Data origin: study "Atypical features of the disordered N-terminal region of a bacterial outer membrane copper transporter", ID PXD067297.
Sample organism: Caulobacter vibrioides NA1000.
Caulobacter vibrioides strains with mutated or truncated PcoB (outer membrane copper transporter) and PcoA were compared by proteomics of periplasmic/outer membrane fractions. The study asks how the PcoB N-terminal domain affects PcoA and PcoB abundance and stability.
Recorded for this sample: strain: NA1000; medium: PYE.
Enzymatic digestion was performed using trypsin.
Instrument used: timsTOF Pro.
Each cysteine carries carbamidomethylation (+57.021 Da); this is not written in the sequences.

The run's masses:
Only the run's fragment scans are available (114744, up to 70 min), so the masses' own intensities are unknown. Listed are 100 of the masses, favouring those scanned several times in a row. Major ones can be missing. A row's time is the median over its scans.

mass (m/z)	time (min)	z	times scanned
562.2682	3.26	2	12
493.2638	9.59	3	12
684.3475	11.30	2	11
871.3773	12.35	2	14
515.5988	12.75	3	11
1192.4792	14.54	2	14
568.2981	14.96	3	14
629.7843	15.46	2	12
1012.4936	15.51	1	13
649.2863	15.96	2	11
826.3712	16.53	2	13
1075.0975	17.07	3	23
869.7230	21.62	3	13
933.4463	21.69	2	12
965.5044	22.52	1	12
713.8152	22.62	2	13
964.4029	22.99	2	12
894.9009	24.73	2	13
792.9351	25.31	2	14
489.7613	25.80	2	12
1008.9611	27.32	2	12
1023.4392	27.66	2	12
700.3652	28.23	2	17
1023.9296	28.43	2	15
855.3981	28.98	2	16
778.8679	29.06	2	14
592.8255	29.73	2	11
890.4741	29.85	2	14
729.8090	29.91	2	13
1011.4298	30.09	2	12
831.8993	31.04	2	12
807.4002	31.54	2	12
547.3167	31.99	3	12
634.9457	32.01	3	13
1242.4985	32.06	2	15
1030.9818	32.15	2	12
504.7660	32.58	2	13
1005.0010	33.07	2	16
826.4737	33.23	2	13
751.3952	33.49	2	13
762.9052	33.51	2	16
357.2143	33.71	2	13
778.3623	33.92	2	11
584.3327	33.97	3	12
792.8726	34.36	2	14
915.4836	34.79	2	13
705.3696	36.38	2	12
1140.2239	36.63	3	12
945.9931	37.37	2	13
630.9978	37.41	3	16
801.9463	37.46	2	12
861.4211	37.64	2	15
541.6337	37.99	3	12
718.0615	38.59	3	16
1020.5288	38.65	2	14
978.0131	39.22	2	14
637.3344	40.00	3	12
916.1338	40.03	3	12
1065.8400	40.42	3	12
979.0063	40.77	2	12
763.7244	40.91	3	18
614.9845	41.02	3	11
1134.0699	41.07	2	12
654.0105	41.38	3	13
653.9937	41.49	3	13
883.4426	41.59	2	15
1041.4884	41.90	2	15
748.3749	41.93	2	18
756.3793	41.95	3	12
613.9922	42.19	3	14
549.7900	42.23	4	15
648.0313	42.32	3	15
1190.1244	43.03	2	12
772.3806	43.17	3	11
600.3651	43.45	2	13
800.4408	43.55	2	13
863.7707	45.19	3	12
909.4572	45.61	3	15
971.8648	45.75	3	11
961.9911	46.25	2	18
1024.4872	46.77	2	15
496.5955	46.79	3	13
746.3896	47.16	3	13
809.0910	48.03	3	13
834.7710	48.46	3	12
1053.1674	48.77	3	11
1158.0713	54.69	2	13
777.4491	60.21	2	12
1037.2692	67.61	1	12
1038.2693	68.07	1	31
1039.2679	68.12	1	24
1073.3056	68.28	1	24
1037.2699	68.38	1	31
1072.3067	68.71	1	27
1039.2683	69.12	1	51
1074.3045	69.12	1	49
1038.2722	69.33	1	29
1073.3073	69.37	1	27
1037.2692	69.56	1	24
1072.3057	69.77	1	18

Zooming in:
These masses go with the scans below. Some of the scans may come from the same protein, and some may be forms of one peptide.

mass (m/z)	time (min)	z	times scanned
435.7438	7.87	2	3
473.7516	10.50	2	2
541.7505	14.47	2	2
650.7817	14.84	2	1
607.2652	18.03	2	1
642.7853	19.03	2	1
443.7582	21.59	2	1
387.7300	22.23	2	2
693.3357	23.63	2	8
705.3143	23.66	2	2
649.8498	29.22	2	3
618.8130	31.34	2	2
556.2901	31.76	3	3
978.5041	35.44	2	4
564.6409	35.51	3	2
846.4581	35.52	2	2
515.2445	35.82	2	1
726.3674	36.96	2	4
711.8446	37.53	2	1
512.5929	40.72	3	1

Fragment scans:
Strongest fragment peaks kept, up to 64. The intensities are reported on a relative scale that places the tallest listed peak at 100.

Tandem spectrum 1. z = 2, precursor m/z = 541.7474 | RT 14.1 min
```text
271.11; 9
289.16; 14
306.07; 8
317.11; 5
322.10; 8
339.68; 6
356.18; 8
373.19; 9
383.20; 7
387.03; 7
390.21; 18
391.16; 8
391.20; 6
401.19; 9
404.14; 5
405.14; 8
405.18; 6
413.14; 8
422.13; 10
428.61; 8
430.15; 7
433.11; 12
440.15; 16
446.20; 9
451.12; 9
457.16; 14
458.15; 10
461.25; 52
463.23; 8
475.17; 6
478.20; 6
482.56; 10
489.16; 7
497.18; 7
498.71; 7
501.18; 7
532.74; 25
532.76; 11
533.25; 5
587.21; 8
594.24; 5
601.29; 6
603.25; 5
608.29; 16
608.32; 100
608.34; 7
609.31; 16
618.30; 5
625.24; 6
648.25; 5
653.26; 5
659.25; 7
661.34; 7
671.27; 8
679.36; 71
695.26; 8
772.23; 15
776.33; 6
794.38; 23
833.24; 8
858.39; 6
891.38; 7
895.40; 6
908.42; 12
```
What each peak is: b3-H2O (271.11), y3 (289.16), internal-SND (317.11), y4-NH3 (373.19), y4 (390.21), internal-AFAT (391.20), b4 (404.14), y9-NH3^2 (446.20), b5-NH3 (458.15), y5 (461.25), b5 (475.17), parent-H2O^2 (532.74), y6 (608.32), y7-H2O (661.34), y7 (679.36), b8-H2O (776.33), y8 (794.38), y9-NH3 (891.38), y9 (908.42)
Likeliest peptide: SSNDAFATGGR
ID confidence: secure, 99%
Protein: TolR protein (tolR, A0A0H3CEM6)

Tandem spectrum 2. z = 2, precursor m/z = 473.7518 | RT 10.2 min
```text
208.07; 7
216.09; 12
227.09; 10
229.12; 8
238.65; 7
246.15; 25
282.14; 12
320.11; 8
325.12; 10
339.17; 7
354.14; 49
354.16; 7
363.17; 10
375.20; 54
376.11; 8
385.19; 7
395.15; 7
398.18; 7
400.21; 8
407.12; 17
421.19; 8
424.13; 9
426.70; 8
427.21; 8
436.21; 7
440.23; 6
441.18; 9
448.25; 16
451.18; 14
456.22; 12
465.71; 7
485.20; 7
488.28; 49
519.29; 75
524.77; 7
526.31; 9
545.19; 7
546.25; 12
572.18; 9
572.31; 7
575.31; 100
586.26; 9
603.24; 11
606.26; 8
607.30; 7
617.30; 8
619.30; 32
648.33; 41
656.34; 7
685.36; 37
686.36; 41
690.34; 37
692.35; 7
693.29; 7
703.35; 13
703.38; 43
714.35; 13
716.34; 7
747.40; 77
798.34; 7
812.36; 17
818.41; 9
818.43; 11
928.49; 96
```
What each peak is: y4 (448.25), y5 (519.29), y6 (648.33), y7 (747.40), y8 (818.43)
Likeliest peptide: QAVEATATR
ID confidence: secure, 98%
Protein: Molybdopterin-guanine dinucleotide biosynthesis protein A (CCNA_00019, A0A0H3C2J2)

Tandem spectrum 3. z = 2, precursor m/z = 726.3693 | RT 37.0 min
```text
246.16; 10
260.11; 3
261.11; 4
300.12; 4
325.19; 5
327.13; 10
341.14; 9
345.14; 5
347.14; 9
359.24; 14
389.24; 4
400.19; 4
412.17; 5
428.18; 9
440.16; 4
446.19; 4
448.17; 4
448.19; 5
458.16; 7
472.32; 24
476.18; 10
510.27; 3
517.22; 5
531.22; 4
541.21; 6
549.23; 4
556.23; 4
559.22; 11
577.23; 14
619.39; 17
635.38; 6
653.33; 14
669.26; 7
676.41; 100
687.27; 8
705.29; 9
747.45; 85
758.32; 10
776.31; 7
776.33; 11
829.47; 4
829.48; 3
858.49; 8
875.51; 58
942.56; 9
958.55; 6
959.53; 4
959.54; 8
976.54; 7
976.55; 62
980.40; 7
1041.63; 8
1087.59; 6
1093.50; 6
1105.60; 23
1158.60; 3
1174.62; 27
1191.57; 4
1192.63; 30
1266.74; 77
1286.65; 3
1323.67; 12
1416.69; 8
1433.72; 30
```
What each peak is: y2 (246.16), b3 (260.11), b4 (347.14), y3 (359.24), internal-SETQ (446.19), a5 (448.19), b5-H2O (458.16), y4 (472.32), b5 (476.18), a6 (549.23), b6-H2O (559.22), b6 (577.23), y5 (619.39), y12-H2O^2 (653.33), y6 (676.41), b7-H2O (687.27), b7 (705.29), y7 (747.45), b8-H2O (758.32), b8 (776.33), y8-NH3 (858.49), y8 (875.51), y9-H2O (958.55), y9-NH3 (959.53), y9 (976.55), b10 (980.40), y10-H2O (1087.59), b11 (1093.50), y10 (1105.60), y11-H2O (1174.62), y11 (1192.63), y12 (1323.67)
Likeliest peptide: GAMSETQAGFLIAR
ID confidence: secure, 99%
Protein: TolQ protein (tolQ, A0A0H3CBC4)
Probably co-isolated: ANPQVLQQLAIEK/2 at m/z 726.41, with y3 (389.24), b5 (510.27), y7 (829.48), y8 (942.56), y9 (1041.63), y11 (1266.74)

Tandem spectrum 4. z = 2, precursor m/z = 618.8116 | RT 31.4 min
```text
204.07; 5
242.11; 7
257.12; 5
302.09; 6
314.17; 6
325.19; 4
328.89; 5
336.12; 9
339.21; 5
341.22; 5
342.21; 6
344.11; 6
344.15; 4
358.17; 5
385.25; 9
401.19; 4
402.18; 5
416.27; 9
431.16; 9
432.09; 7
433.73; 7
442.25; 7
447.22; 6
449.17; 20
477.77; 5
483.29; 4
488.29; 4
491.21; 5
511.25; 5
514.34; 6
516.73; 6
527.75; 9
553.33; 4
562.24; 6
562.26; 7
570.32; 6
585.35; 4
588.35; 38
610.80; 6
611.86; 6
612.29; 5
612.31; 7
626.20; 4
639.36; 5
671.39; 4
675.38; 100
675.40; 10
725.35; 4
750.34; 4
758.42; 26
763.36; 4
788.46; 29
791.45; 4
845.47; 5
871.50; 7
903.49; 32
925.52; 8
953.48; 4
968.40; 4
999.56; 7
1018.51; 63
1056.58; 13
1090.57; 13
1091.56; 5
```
What each peak is: internal-DDL (344.15), y3 (416.27), b4-H2O (431.16), b4 (449.17), b5 (562.24), y5 (588.35), y6 (675.38), b7 (750.34), y7 (788.46), y8 (903.49), y9 (1018.51)
Likeliest peptide: FADDLSTAIQR
ID confidence: secure, 99%
Protein: TolQ protein (tolQ, A0A0H3CBC4)

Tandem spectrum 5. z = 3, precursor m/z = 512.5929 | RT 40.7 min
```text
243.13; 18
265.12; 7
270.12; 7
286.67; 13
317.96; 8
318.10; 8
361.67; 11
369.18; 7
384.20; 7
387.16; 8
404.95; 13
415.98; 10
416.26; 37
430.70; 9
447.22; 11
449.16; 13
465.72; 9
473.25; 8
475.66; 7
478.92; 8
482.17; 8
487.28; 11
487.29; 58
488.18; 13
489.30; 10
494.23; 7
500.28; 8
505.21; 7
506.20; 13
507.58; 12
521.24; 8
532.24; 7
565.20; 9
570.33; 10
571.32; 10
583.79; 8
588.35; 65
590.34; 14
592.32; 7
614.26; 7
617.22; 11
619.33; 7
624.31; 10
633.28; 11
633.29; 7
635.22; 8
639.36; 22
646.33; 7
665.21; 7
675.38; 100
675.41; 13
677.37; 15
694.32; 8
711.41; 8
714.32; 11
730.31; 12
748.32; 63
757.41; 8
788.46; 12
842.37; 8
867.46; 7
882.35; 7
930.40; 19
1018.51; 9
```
Relative to scan 4, this peptide measures about 299.15 Da heavier. Shared peaks include that scan's y3, y5, y6, y7 and y9. Shifted by that mass: scan 4's b4 to 748.32 (b7 here).
What each peak is: b2 (243.13), y3 (416.26), b4 (447.22), internal-FADD (449.16), y4 (487.29), y5-H2O (570.33), y5-NH3 (571.32), y5 (588.35), b6 (633.29), y6 (675.38), b7-H2O (730.31), b7 (748.32), y7 (788.46), y9 (1018.51)
Likeliest peptide: LEGFADDLSTAIQR
ID confidence: secure, 99%
Protein: TolQ protein (tolQ, A0A0H3CBC4)

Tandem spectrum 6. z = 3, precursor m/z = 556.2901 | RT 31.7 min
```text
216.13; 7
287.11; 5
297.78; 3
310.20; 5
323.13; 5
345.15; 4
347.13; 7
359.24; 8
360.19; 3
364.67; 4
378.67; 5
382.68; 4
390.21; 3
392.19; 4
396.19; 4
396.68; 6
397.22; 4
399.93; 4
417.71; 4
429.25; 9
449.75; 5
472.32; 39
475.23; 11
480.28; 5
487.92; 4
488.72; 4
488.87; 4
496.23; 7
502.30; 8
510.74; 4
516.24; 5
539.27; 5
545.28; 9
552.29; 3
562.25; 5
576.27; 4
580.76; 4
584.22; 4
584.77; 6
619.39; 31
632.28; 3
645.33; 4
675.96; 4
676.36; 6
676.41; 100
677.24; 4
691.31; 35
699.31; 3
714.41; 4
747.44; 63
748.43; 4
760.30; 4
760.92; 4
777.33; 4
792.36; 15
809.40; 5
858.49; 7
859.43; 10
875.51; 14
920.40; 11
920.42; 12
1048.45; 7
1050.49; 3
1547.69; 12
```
Compared with scan 3, this peptide measures about 215.12 Da heavier. Recurring here: that scan's y3, y4, y5, y6, y7 and y8. Shifted by that mass: that scan's b3 to 475.23 (b5 here), b5 to 691.31 (b7 here), b6 to 792.36 (b8 here), b7 to 920.42 (b9 here).
What each peak is: b2 (216.13), y5^2 (310.20), y3 (359.24), b8^2 (396.68), y4 (472.32), b5 (475.23), b10^2 (496.23), y5 (619.39), y6 (676.41), b7 (691.31), y7 (747.44), b8 (792.36), y8-NH3 (858.49), y8 (875.51), b9 (920.42), b11 (1048.45)
Likeliest peptide: SKGAMSETQAGFLIAR
ID confidence: secure, 99%
Protein: TolQ protein (tolQ, A0A0H3CBC4)

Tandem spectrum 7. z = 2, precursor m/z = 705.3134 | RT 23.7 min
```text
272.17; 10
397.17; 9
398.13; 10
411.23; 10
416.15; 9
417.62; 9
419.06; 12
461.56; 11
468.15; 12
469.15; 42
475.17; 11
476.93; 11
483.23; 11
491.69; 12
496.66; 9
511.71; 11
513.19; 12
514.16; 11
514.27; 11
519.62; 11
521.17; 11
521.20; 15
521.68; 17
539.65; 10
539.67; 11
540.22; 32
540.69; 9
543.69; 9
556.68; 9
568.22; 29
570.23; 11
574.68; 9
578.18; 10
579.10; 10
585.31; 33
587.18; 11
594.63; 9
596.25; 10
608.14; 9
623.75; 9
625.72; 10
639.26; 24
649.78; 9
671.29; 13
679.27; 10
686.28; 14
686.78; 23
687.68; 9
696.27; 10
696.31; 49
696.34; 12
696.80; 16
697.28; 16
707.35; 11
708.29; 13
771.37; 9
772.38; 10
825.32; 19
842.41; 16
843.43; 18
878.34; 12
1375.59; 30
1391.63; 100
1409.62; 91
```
What each peak is: y2 (272.17), b4 (469.15), y5 (514.27), a5 (540.22), b5 (568.22), y6 (585.31), y12-H2O^2 (596.25), b6 (639.26), b7 (696.27), parent-H2O^2 (696.31), y7-H2O (696.34), parent-NH3^2 (696.80), y8 (771.37), b8 (825.32), y9 (842.41), b9-H2O (878.34), parent (1409.62)
Likeliest peptide: SLEDVAGEAGANPR and an aluminium ion in place of three protons (+23.958 Da), position not fixed by the fragments
ID confidence: probable, 90%
Protein: TolQ protein (tolQ, A0A0H3CBC4)

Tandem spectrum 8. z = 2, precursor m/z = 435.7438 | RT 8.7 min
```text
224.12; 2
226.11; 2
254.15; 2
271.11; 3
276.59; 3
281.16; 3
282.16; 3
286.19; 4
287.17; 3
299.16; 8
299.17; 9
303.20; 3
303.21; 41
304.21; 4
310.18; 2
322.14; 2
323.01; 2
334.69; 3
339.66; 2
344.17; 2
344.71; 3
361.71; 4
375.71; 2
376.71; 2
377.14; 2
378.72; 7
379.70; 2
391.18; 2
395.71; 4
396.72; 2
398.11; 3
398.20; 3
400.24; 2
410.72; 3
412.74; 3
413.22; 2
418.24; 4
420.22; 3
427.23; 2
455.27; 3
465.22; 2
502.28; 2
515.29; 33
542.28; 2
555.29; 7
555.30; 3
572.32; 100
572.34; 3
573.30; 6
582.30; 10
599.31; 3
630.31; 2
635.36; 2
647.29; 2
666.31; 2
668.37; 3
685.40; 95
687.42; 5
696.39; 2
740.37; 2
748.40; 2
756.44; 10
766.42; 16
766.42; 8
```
What each peak is: b3-H2O (281.16), y2-NH3 (286.19), b3 (299.17), y2 (303.21), y6-NH3^2 (334.69), y7^2 (378.72), internal-GPDK (398.20), y3-H2O (400.24), y3 (418.24), parent-NH3^2 (427.23), y4 (515.29), y5-NH3 (555.29), y5 (572.32), y6-NH3 (668.37), y6 (685.40), y7 (756.44)
Likeliest peptide: NALGPDKR
ID confidence: secure, 99%
Protein: Phenylpropionate dioxygenase ferredoxin reductase subunit (CCNA_03640, A0A0H3CFH7)

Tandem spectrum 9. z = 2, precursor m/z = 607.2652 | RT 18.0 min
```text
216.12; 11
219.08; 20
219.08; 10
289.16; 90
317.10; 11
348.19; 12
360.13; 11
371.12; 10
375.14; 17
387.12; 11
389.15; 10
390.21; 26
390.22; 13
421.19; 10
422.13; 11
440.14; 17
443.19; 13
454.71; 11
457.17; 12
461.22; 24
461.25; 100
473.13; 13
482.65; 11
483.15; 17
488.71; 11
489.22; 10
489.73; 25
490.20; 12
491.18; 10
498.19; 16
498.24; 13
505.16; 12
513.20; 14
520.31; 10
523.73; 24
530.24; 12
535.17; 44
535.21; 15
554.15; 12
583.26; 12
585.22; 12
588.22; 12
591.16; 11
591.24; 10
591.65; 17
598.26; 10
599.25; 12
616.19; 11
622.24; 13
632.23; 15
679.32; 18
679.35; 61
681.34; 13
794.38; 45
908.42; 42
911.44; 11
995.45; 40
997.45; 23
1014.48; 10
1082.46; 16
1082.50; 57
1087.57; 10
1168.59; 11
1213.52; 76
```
Against scan 1, this peptide measures about 131.04 Da heavier. Recurring here: scan 1's y3, y4, y5, y7, y8 and y9.
What each peak is: b2 (219.08), y3 (289.16), y4 (390.21), y9^2 (454.71), y5 (461.25), y10-H2O^2 (489.22), y10^2 (498.24), b6-H2O (588.22), parent-H2O^2 (598.26), y7 (679.35), y8 (794.38), y9 (908.42), y10 (995.45), y11 (1082.50), parent (1213.52)
Likeliest peptide: MSSNDAFATGGR
ID confidence: secure, 99%
Protein: TolR protein (tolR, A0A0H3CEM6)

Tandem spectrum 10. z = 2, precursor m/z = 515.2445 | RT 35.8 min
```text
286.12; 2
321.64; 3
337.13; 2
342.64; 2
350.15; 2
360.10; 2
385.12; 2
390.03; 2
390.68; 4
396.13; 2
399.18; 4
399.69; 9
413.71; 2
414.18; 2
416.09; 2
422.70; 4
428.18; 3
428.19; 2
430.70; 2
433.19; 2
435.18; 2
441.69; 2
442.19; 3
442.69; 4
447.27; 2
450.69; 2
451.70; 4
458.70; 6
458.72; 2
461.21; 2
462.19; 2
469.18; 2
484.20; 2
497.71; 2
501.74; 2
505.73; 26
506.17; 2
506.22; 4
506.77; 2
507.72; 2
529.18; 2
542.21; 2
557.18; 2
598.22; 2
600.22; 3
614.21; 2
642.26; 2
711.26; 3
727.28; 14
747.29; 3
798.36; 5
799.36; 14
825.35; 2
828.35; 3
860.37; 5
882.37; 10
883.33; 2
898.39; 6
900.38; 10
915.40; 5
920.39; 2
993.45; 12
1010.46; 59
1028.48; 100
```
What each peak is: none made
Likeliest peptide: unidentified

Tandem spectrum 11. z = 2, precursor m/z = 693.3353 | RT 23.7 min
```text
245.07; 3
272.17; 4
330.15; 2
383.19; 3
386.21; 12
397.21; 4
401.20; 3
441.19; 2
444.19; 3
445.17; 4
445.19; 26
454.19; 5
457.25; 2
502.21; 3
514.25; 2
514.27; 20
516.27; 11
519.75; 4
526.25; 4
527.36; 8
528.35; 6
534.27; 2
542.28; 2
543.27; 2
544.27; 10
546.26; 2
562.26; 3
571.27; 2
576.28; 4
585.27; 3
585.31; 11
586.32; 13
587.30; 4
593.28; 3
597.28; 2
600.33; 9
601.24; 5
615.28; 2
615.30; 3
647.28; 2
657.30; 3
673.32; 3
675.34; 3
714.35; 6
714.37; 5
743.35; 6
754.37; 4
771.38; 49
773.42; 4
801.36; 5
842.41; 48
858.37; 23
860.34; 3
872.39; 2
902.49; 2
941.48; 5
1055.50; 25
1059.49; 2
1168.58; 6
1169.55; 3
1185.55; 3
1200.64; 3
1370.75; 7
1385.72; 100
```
Relative to scan 7, the neutral mass is about 23.96 Da lighter. The peaks in common include that scan's y2, y5, y6, y8 and y9. Moved by the same mass: scan 7's b4 to 445.19, b5 to 544.27, b6 to 615.30, b8 to 801.36.
What each peak is: y2 (272.17), y3 (386.21), b4 (445.19), y4 (457.25), y5 (514.27), a5 (516.27), y11-H2O^2 (519.75), b5-H2O (526.25), b5 (544.27), y6 (585.31), a6 (587.30), y12^2 (593.28), b6-H2O (597.28), b6 (615.30), y7 (714.35), y8 (771.38), b8 (801.36), y9 (842.41), b9 (872.39), y10 (941.48), y12 (1185.55)
Likeliest peptide: SLEDVAGEAGANPR
ID confidence: secure, 99%
Protein: TolQ protein (tolQ, A0A0H3CBC4)

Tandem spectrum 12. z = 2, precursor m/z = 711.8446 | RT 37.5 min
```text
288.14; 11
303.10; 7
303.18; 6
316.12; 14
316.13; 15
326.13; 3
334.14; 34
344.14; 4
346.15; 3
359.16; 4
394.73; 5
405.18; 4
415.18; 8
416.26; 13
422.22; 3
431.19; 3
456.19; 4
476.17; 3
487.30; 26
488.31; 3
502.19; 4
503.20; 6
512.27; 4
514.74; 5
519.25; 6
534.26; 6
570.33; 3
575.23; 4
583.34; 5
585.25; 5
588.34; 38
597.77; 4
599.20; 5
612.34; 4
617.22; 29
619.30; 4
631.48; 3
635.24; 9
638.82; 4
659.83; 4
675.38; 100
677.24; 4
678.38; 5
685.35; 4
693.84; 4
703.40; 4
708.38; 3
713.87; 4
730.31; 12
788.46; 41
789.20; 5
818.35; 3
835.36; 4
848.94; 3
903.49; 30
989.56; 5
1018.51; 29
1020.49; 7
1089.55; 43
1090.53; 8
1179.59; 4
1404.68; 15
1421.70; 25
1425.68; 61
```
Against scan 5, the neutral mass is about 113.08 Da lighter. Shared peaks include that scan's y3, y4, y5, y6, y7 and y9. Moved by the same mass: scan 5's b4 to 334.14 (b3 here), b7 to 635.24 (b6 here).
What each peak is: y2 (303.18), b3-H2O (316.13), b3 (334.14), internal-DDL (344.14), y7^2 (394.73), b4 (405.18), internal-ADDL (415.18), y3 (416.26), y4 (487.30), b5-H2O (502.19), y5-H2O (570.33), y5 (588.34), b6-H2O (617.22), b6 (635.24), y12-NH3^2 (638.82), y6 (675.38), b7-H2O (730.31), y7 (788.46), y8 (903.49), y9 (1018.51), y10 (1089.55)
Likeliest peptide: EGFADDLSTAIQR
ID confidence: secure, 99%
Protein: TolQ protein (tolQ, A0A0H3CBC4)

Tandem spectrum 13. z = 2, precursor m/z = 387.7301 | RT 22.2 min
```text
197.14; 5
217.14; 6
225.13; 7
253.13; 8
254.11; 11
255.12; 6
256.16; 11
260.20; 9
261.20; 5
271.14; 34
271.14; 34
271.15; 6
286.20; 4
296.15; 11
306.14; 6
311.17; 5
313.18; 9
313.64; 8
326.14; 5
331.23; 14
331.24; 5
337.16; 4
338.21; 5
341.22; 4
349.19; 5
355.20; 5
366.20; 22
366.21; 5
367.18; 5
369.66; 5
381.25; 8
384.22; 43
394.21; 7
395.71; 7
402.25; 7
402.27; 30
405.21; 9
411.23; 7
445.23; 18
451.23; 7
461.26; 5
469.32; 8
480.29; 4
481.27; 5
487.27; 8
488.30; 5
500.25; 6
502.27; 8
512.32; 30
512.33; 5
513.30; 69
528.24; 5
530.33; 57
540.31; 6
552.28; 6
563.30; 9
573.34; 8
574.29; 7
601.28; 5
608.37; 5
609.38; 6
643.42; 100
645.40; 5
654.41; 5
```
What each peak is: internal-AAL (256.16), y2 (260.20), internal-QAA (271.14), internal-LQA (313.18), y3 (331.24), internal-LQAA (384.22), y4 (402.27), y5-NH3 (513.30), y5 (530.33), y6 (643.42)
Likeliest peptide: MLQAALK
ID confidence: secure, 99%
Protein: TolQ protein (tolQ, A0A0H3CBC4)

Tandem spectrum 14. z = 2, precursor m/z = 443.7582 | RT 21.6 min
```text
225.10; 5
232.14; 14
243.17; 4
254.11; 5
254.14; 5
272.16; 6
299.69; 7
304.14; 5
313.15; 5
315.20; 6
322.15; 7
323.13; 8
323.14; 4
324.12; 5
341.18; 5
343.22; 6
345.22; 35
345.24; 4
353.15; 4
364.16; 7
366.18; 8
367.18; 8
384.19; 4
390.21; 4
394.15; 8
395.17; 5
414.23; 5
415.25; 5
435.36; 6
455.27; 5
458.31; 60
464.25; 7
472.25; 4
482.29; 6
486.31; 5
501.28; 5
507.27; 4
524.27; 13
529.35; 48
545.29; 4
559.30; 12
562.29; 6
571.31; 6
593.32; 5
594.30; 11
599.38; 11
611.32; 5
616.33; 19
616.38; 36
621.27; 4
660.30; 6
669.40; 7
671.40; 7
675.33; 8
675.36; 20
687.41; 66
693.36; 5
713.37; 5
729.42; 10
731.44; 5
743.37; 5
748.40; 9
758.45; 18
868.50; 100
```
What each peak is: y2 (232.14), b3-NH3 (254.11), internal-SAI (272.16), y6-H2O^2 (299.69), y3 (345.22), y4 (458.31), y5 (529.35), y6 (616.38), y7-H2O (669.40), y7 (687.41), y8 (758.45)
Likeliest peptide: QAASAILGR
ID confidence: secure, 99%
Protein: Phenylpropionate dioxygenase ferredoxin reductase subunit (CCNA_03640, A0A0H3CFH7)

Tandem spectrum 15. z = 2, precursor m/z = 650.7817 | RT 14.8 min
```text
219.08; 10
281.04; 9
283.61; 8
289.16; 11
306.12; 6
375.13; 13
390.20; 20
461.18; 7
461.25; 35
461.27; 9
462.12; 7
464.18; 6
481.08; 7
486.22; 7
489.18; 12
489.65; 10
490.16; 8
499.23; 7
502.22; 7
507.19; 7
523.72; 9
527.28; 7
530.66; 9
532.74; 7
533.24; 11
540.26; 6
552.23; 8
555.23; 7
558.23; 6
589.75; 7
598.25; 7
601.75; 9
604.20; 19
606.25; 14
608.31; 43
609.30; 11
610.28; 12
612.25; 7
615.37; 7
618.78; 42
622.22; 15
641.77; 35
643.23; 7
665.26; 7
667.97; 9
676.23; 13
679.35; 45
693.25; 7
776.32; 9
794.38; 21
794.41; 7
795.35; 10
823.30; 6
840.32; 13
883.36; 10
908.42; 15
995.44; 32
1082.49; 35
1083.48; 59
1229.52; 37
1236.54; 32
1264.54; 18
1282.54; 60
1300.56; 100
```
Against scan 9, this peptide measures about 87.03 Da heavier. Recurring here: scan 9's y3, y4, y5, y7, y8, y9, y10 and y11.
What each peak is: b2 (219.08), y3 (289.16), b4-H2O (375.13), y4 (390.20), y5 (461.25), b5-H2O (489.18), b5-NH3 (490.16), b5 (507.19), y11-H2O^2 (532.74), y11-NH3^2 (533.24), b6-H2O (604.20), y12-H2O^2 (606.25), y6 (608.31), parent-CH4SO^2 (618.78), b6 (622.22), parent-H2O^2 (641.77), a7 (665.26), b7-NH3 (676.23), y7 (679.35), b7 (693.25), b8-CH4SO (776.32), y8 (794.38), b8-NH3 (823.30), b8 (840.32), y9 (908.42), y10 (995.44), y11 (1082.49), y12 (1229.52), parent (1300.56)
Likeliest peptide: AM(ox)SSNDAFATGGR
ID confidence: secure, 99%
Protein: TolR protein (tolR, A0A0H3CEM6)

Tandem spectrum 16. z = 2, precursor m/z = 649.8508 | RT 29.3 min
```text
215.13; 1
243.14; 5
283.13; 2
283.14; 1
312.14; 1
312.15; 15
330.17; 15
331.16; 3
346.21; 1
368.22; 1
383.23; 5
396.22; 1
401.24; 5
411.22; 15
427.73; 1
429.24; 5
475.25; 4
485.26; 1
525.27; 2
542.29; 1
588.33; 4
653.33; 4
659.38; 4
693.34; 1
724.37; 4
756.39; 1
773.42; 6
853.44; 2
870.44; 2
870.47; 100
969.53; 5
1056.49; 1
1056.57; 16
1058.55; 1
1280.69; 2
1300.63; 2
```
What each peak is: b2 (243.14), internal-PNA (283.14), b3-H2O (312.15), b3 (330.17), y3 (346.21), internal-PNAL (396.22), a4 (401.24), b4-H2O (411.22), b4 (429.24), y4 (475.25), internal-PNALE (525.27), y5 (588.33), internal-PNALEQ (653.33), y6 (659.38), y7-NH3 (756.39), y7 (773.42), y8-NH3 (853.44), y8 (870.47), y9 (969.53), y10 (1056.57)
Likeliest peptide: LESVPNALEQAK
ID confidence: secure, 99%
Protein: Phenylpropionate dioxygenase ferredoxin reductase subunit (CCNA_03640, A0A0H3CFH7)

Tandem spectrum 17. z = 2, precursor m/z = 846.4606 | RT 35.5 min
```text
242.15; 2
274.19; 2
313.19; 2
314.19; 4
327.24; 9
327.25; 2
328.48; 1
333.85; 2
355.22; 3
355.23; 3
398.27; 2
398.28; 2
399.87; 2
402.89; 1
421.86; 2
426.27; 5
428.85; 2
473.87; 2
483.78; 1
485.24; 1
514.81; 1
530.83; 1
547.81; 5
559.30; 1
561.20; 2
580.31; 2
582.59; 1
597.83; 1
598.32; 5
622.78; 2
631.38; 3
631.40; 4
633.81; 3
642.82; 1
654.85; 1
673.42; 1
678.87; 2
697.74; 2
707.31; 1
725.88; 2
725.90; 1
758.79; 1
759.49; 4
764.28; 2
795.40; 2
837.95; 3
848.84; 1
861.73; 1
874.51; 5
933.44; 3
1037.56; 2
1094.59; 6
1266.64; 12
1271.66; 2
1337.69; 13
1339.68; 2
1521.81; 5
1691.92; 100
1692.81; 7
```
What each peak is: b3 (242.15), y2 (274.19), a4 (327.24), b4 (355.23), b5 (426.27), y9^2 (547.81), b7-H2O (580.31), b7 (598.32), y5 (631.40), y13^2 (725.90), y6 (759.49), parent-NH3^2 (837.95), y7 (874.51), b10 (933.44), y8 (1037.56), y9 (1094.59), y11 (1266.64), b13 (1271.66), y12 (1337.69), y14 (1521.81), parent (1691.92)
Likeliest peptide: IGAIAGDGYDKPIFVR
ID confidence: secure, 99%
Protein: TolR protein (tolR, A0A0H3CEM6)

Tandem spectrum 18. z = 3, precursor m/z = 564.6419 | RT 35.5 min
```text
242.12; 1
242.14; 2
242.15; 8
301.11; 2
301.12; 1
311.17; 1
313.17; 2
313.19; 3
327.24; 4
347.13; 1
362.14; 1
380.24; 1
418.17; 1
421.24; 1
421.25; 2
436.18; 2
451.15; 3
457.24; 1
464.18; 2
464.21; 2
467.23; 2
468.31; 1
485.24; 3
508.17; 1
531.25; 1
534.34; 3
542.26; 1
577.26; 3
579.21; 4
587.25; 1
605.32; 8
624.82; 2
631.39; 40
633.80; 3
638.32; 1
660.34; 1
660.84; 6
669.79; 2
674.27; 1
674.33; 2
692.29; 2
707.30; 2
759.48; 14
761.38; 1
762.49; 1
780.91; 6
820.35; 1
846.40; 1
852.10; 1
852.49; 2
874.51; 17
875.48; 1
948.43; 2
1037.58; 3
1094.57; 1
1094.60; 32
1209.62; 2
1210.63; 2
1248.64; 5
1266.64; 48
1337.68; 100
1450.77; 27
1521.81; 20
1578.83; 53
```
Same neutral mass as scan 17, at another charge and at about the same time. Shared peaks include that scan's y5, y6, y7, y8, y9, y11, y12 and y14.
What each peak is: b3 (242.15), internal-AGDG (301.12), internal-GAIA (313.19), y6^2 (380.24), y3 (421.25), internal-DGYD (451.15), internal-GYDK (464.21), y4 (534.34), y10^2 (605.32), y11-H2O^2 (624.82), y5 (631.39), y12-H2O^2 (660.34), y6 (759.48), y15-H2O^2 (780.91), y7 (874.51), y8 (1037.58), y9 (1094.60), y10 (1209.62), y10 iso1 (1210.63), y11-H2O (1248.64), y11 (1266.64), y12 (1337.68), y13 (1450.77), y14 (1521.81), y15 (1578.83)
Likeliest peptide: IGAIAGDGYDKPIFVR
ID confidence: secure, 99%
Protein: TolR protein (tolR, A0A0H3CEM6)

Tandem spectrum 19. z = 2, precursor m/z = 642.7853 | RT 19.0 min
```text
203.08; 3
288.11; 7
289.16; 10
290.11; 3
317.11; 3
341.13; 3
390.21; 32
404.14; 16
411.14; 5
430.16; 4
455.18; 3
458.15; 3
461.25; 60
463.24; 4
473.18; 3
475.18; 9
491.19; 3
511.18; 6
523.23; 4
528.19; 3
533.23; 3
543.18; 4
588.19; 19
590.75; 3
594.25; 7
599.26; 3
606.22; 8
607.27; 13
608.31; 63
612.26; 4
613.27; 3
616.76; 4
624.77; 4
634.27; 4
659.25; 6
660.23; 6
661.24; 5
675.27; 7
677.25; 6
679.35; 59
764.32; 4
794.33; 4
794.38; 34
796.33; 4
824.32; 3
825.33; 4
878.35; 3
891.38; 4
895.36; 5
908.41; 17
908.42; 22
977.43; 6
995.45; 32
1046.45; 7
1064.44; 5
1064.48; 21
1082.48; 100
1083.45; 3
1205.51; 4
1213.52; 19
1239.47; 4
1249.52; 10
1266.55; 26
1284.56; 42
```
Compared with scan 15, the neutral mass is about 15.99 Da lighter. Shared peaks include that scan's y4, y5, y6, y7, y8, y9, y10 and y11. Moved by the same mass: that scan's b2 to 203.08, b5 to 491.19, b6 to 606.22, b7 to 677.25, b8 to 824.32.
What each peak is: b2 (203.08), y3 (289.16), internal-SND (317.11), y4 (390.21), internal-SSND (404.14), y5 (461.25), b5-H2O (473.18), b5 (491.19), y11-NH3^2 (533.23), b6 (606.22), y12^2 (607.27), y6 (608.31), parent-NH3^2 (634.27), b7-H2O (659.25), b7-NH3 (660.23), b7 (677.25), y7 (679.35), y8 (794.38), a8 (796.33), b8 (824.32), b9 (895.36), y9 (908.42), y10-H2O (977.43), y10 (995.45), y11-H2O (1064.48), y11 (1082.48), y12 (1213.52), parent (1284.56)
Likeliest peptide: AMSSNDAFATGGR
ID confidence: secure, 99%
Protein: TolR protein (tolR, A0A0H3CEM6)

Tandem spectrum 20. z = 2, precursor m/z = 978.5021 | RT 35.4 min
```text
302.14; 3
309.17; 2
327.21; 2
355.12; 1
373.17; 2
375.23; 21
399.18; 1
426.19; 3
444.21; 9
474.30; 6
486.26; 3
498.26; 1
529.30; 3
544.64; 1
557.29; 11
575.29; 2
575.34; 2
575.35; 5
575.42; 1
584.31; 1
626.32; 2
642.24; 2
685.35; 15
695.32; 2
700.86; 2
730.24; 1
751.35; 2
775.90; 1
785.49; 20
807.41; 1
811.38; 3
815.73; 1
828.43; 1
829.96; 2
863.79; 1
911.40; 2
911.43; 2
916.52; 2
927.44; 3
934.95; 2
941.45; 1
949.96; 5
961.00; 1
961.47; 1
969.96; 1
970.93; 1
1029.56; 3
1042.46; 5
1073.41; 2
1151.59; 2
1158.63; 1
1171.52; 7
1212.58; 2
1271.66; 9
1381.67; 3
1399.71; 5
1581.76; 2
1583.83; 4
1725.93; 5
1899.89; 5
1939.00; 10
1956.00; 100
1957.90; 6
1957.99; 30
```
What each peak is: b3 (302.14), internal-AAAL (327.21), b4 (373.17), y3 (375.23), b5-H2O (426.19), b5 (444.21), y4 (474.30), a6 (529.30), b6 (557.29), y5 (575.35), b7 (685.35), y7 (785.49), b9 (927.44), y9 (1029.56), b10 (1042.46), b11 (1171.52), y11 (1271.66), b13 (1381.67), y12 (1399.71), b15 (1581.76), y14 (1583.83), y16 (1725.93), parent (1956.00)
Likeliest peptide: TEAAALQNQDEPITVSIR
ID confidence: secure, 99%
Protein: TolR protein (tolR, A0A0H3CEM6)

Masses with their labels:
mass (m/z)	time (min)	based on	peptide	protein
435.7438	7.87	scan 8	NALGPDKR	Phenylpropionate dioxygenase ferredoxin reductase subunit (A0A0H3CFH7)
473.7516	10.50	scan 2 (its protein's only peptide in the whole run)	QAVEATATR	Molybdopterin-guanine dinucleotide biosynthesis protein A (A0A0H3C2J2) (rests on one peptide)
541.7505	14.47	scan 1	SSNDAFATGGR	tolR
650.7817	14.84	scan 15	AM(ox)SSNDAFATGGR	tolR
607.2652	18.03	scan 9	MSSNDAFATGGR	tolR
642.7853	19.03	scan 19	AMSSNDAFATGGR	tolR
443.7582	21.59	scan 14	QAASAILGR	Phenylpropionate dioxygenase ferredoxin reductase subunit (A0A0H3CFH7)
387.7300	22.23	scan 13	MLQAALK	tolQ
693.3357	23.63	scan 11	SLEDVAGEAGANPR	tolQ
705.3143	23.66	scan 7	SLEDVAGEAGANPR plus an aluminium ion in place of three protons (+23.958 Da), site not determined	tolQ
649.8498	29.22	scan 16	LESVPNALEQAK	Phenylpropionate dioxygenase ferredoxin reductase subunit (A0A0H3CFH7)
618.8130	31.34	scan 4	FADDLSTAIQR	tolQ
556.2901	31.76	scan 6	SKGAMSETQAGFLIAR	tolQ
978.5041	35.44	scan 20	TEAAALQNQDEPITVSIR	tolR
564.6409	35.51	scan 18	IGAIAGDGYDKPIFVR	tolR
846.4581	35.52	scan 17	IGAIAGDGYDKPIFVR	tolR
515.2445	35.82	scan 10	no label	-
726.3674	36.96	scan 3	GAMSETQAGFLIAR	tolQ
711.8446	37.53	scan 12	EGFADDLSTAIQR	tolQ
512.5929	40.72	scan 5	LEGFADDLSTAIQR	tolQ

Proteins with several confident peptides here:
- Scans 1, 9, 15, 17, 18, 19 and 20: 5 peptides of TolR protein (tolR, A0A0H3CEM6). These scans cover residues 2-14, 64-81 and 102-117 of its 172 residues.
- Scans 3, 4, 5, 6, 7, 11, 12 and 13: 7 peptides of TolQ protein (tolQ, A0A0H3CBC4). These scans cover residues 67-80, 86-92, 99-114 and 213-226 of its 232 residues.
- Scans 8, 14 and 16: 3 peptides of Phenylpropionate dioxygenase ferredoxin reductase subunit (CCNA_03640, A0A0H3CFH7). These scans cover residues 145-152 and 298-318 of its 412 residues.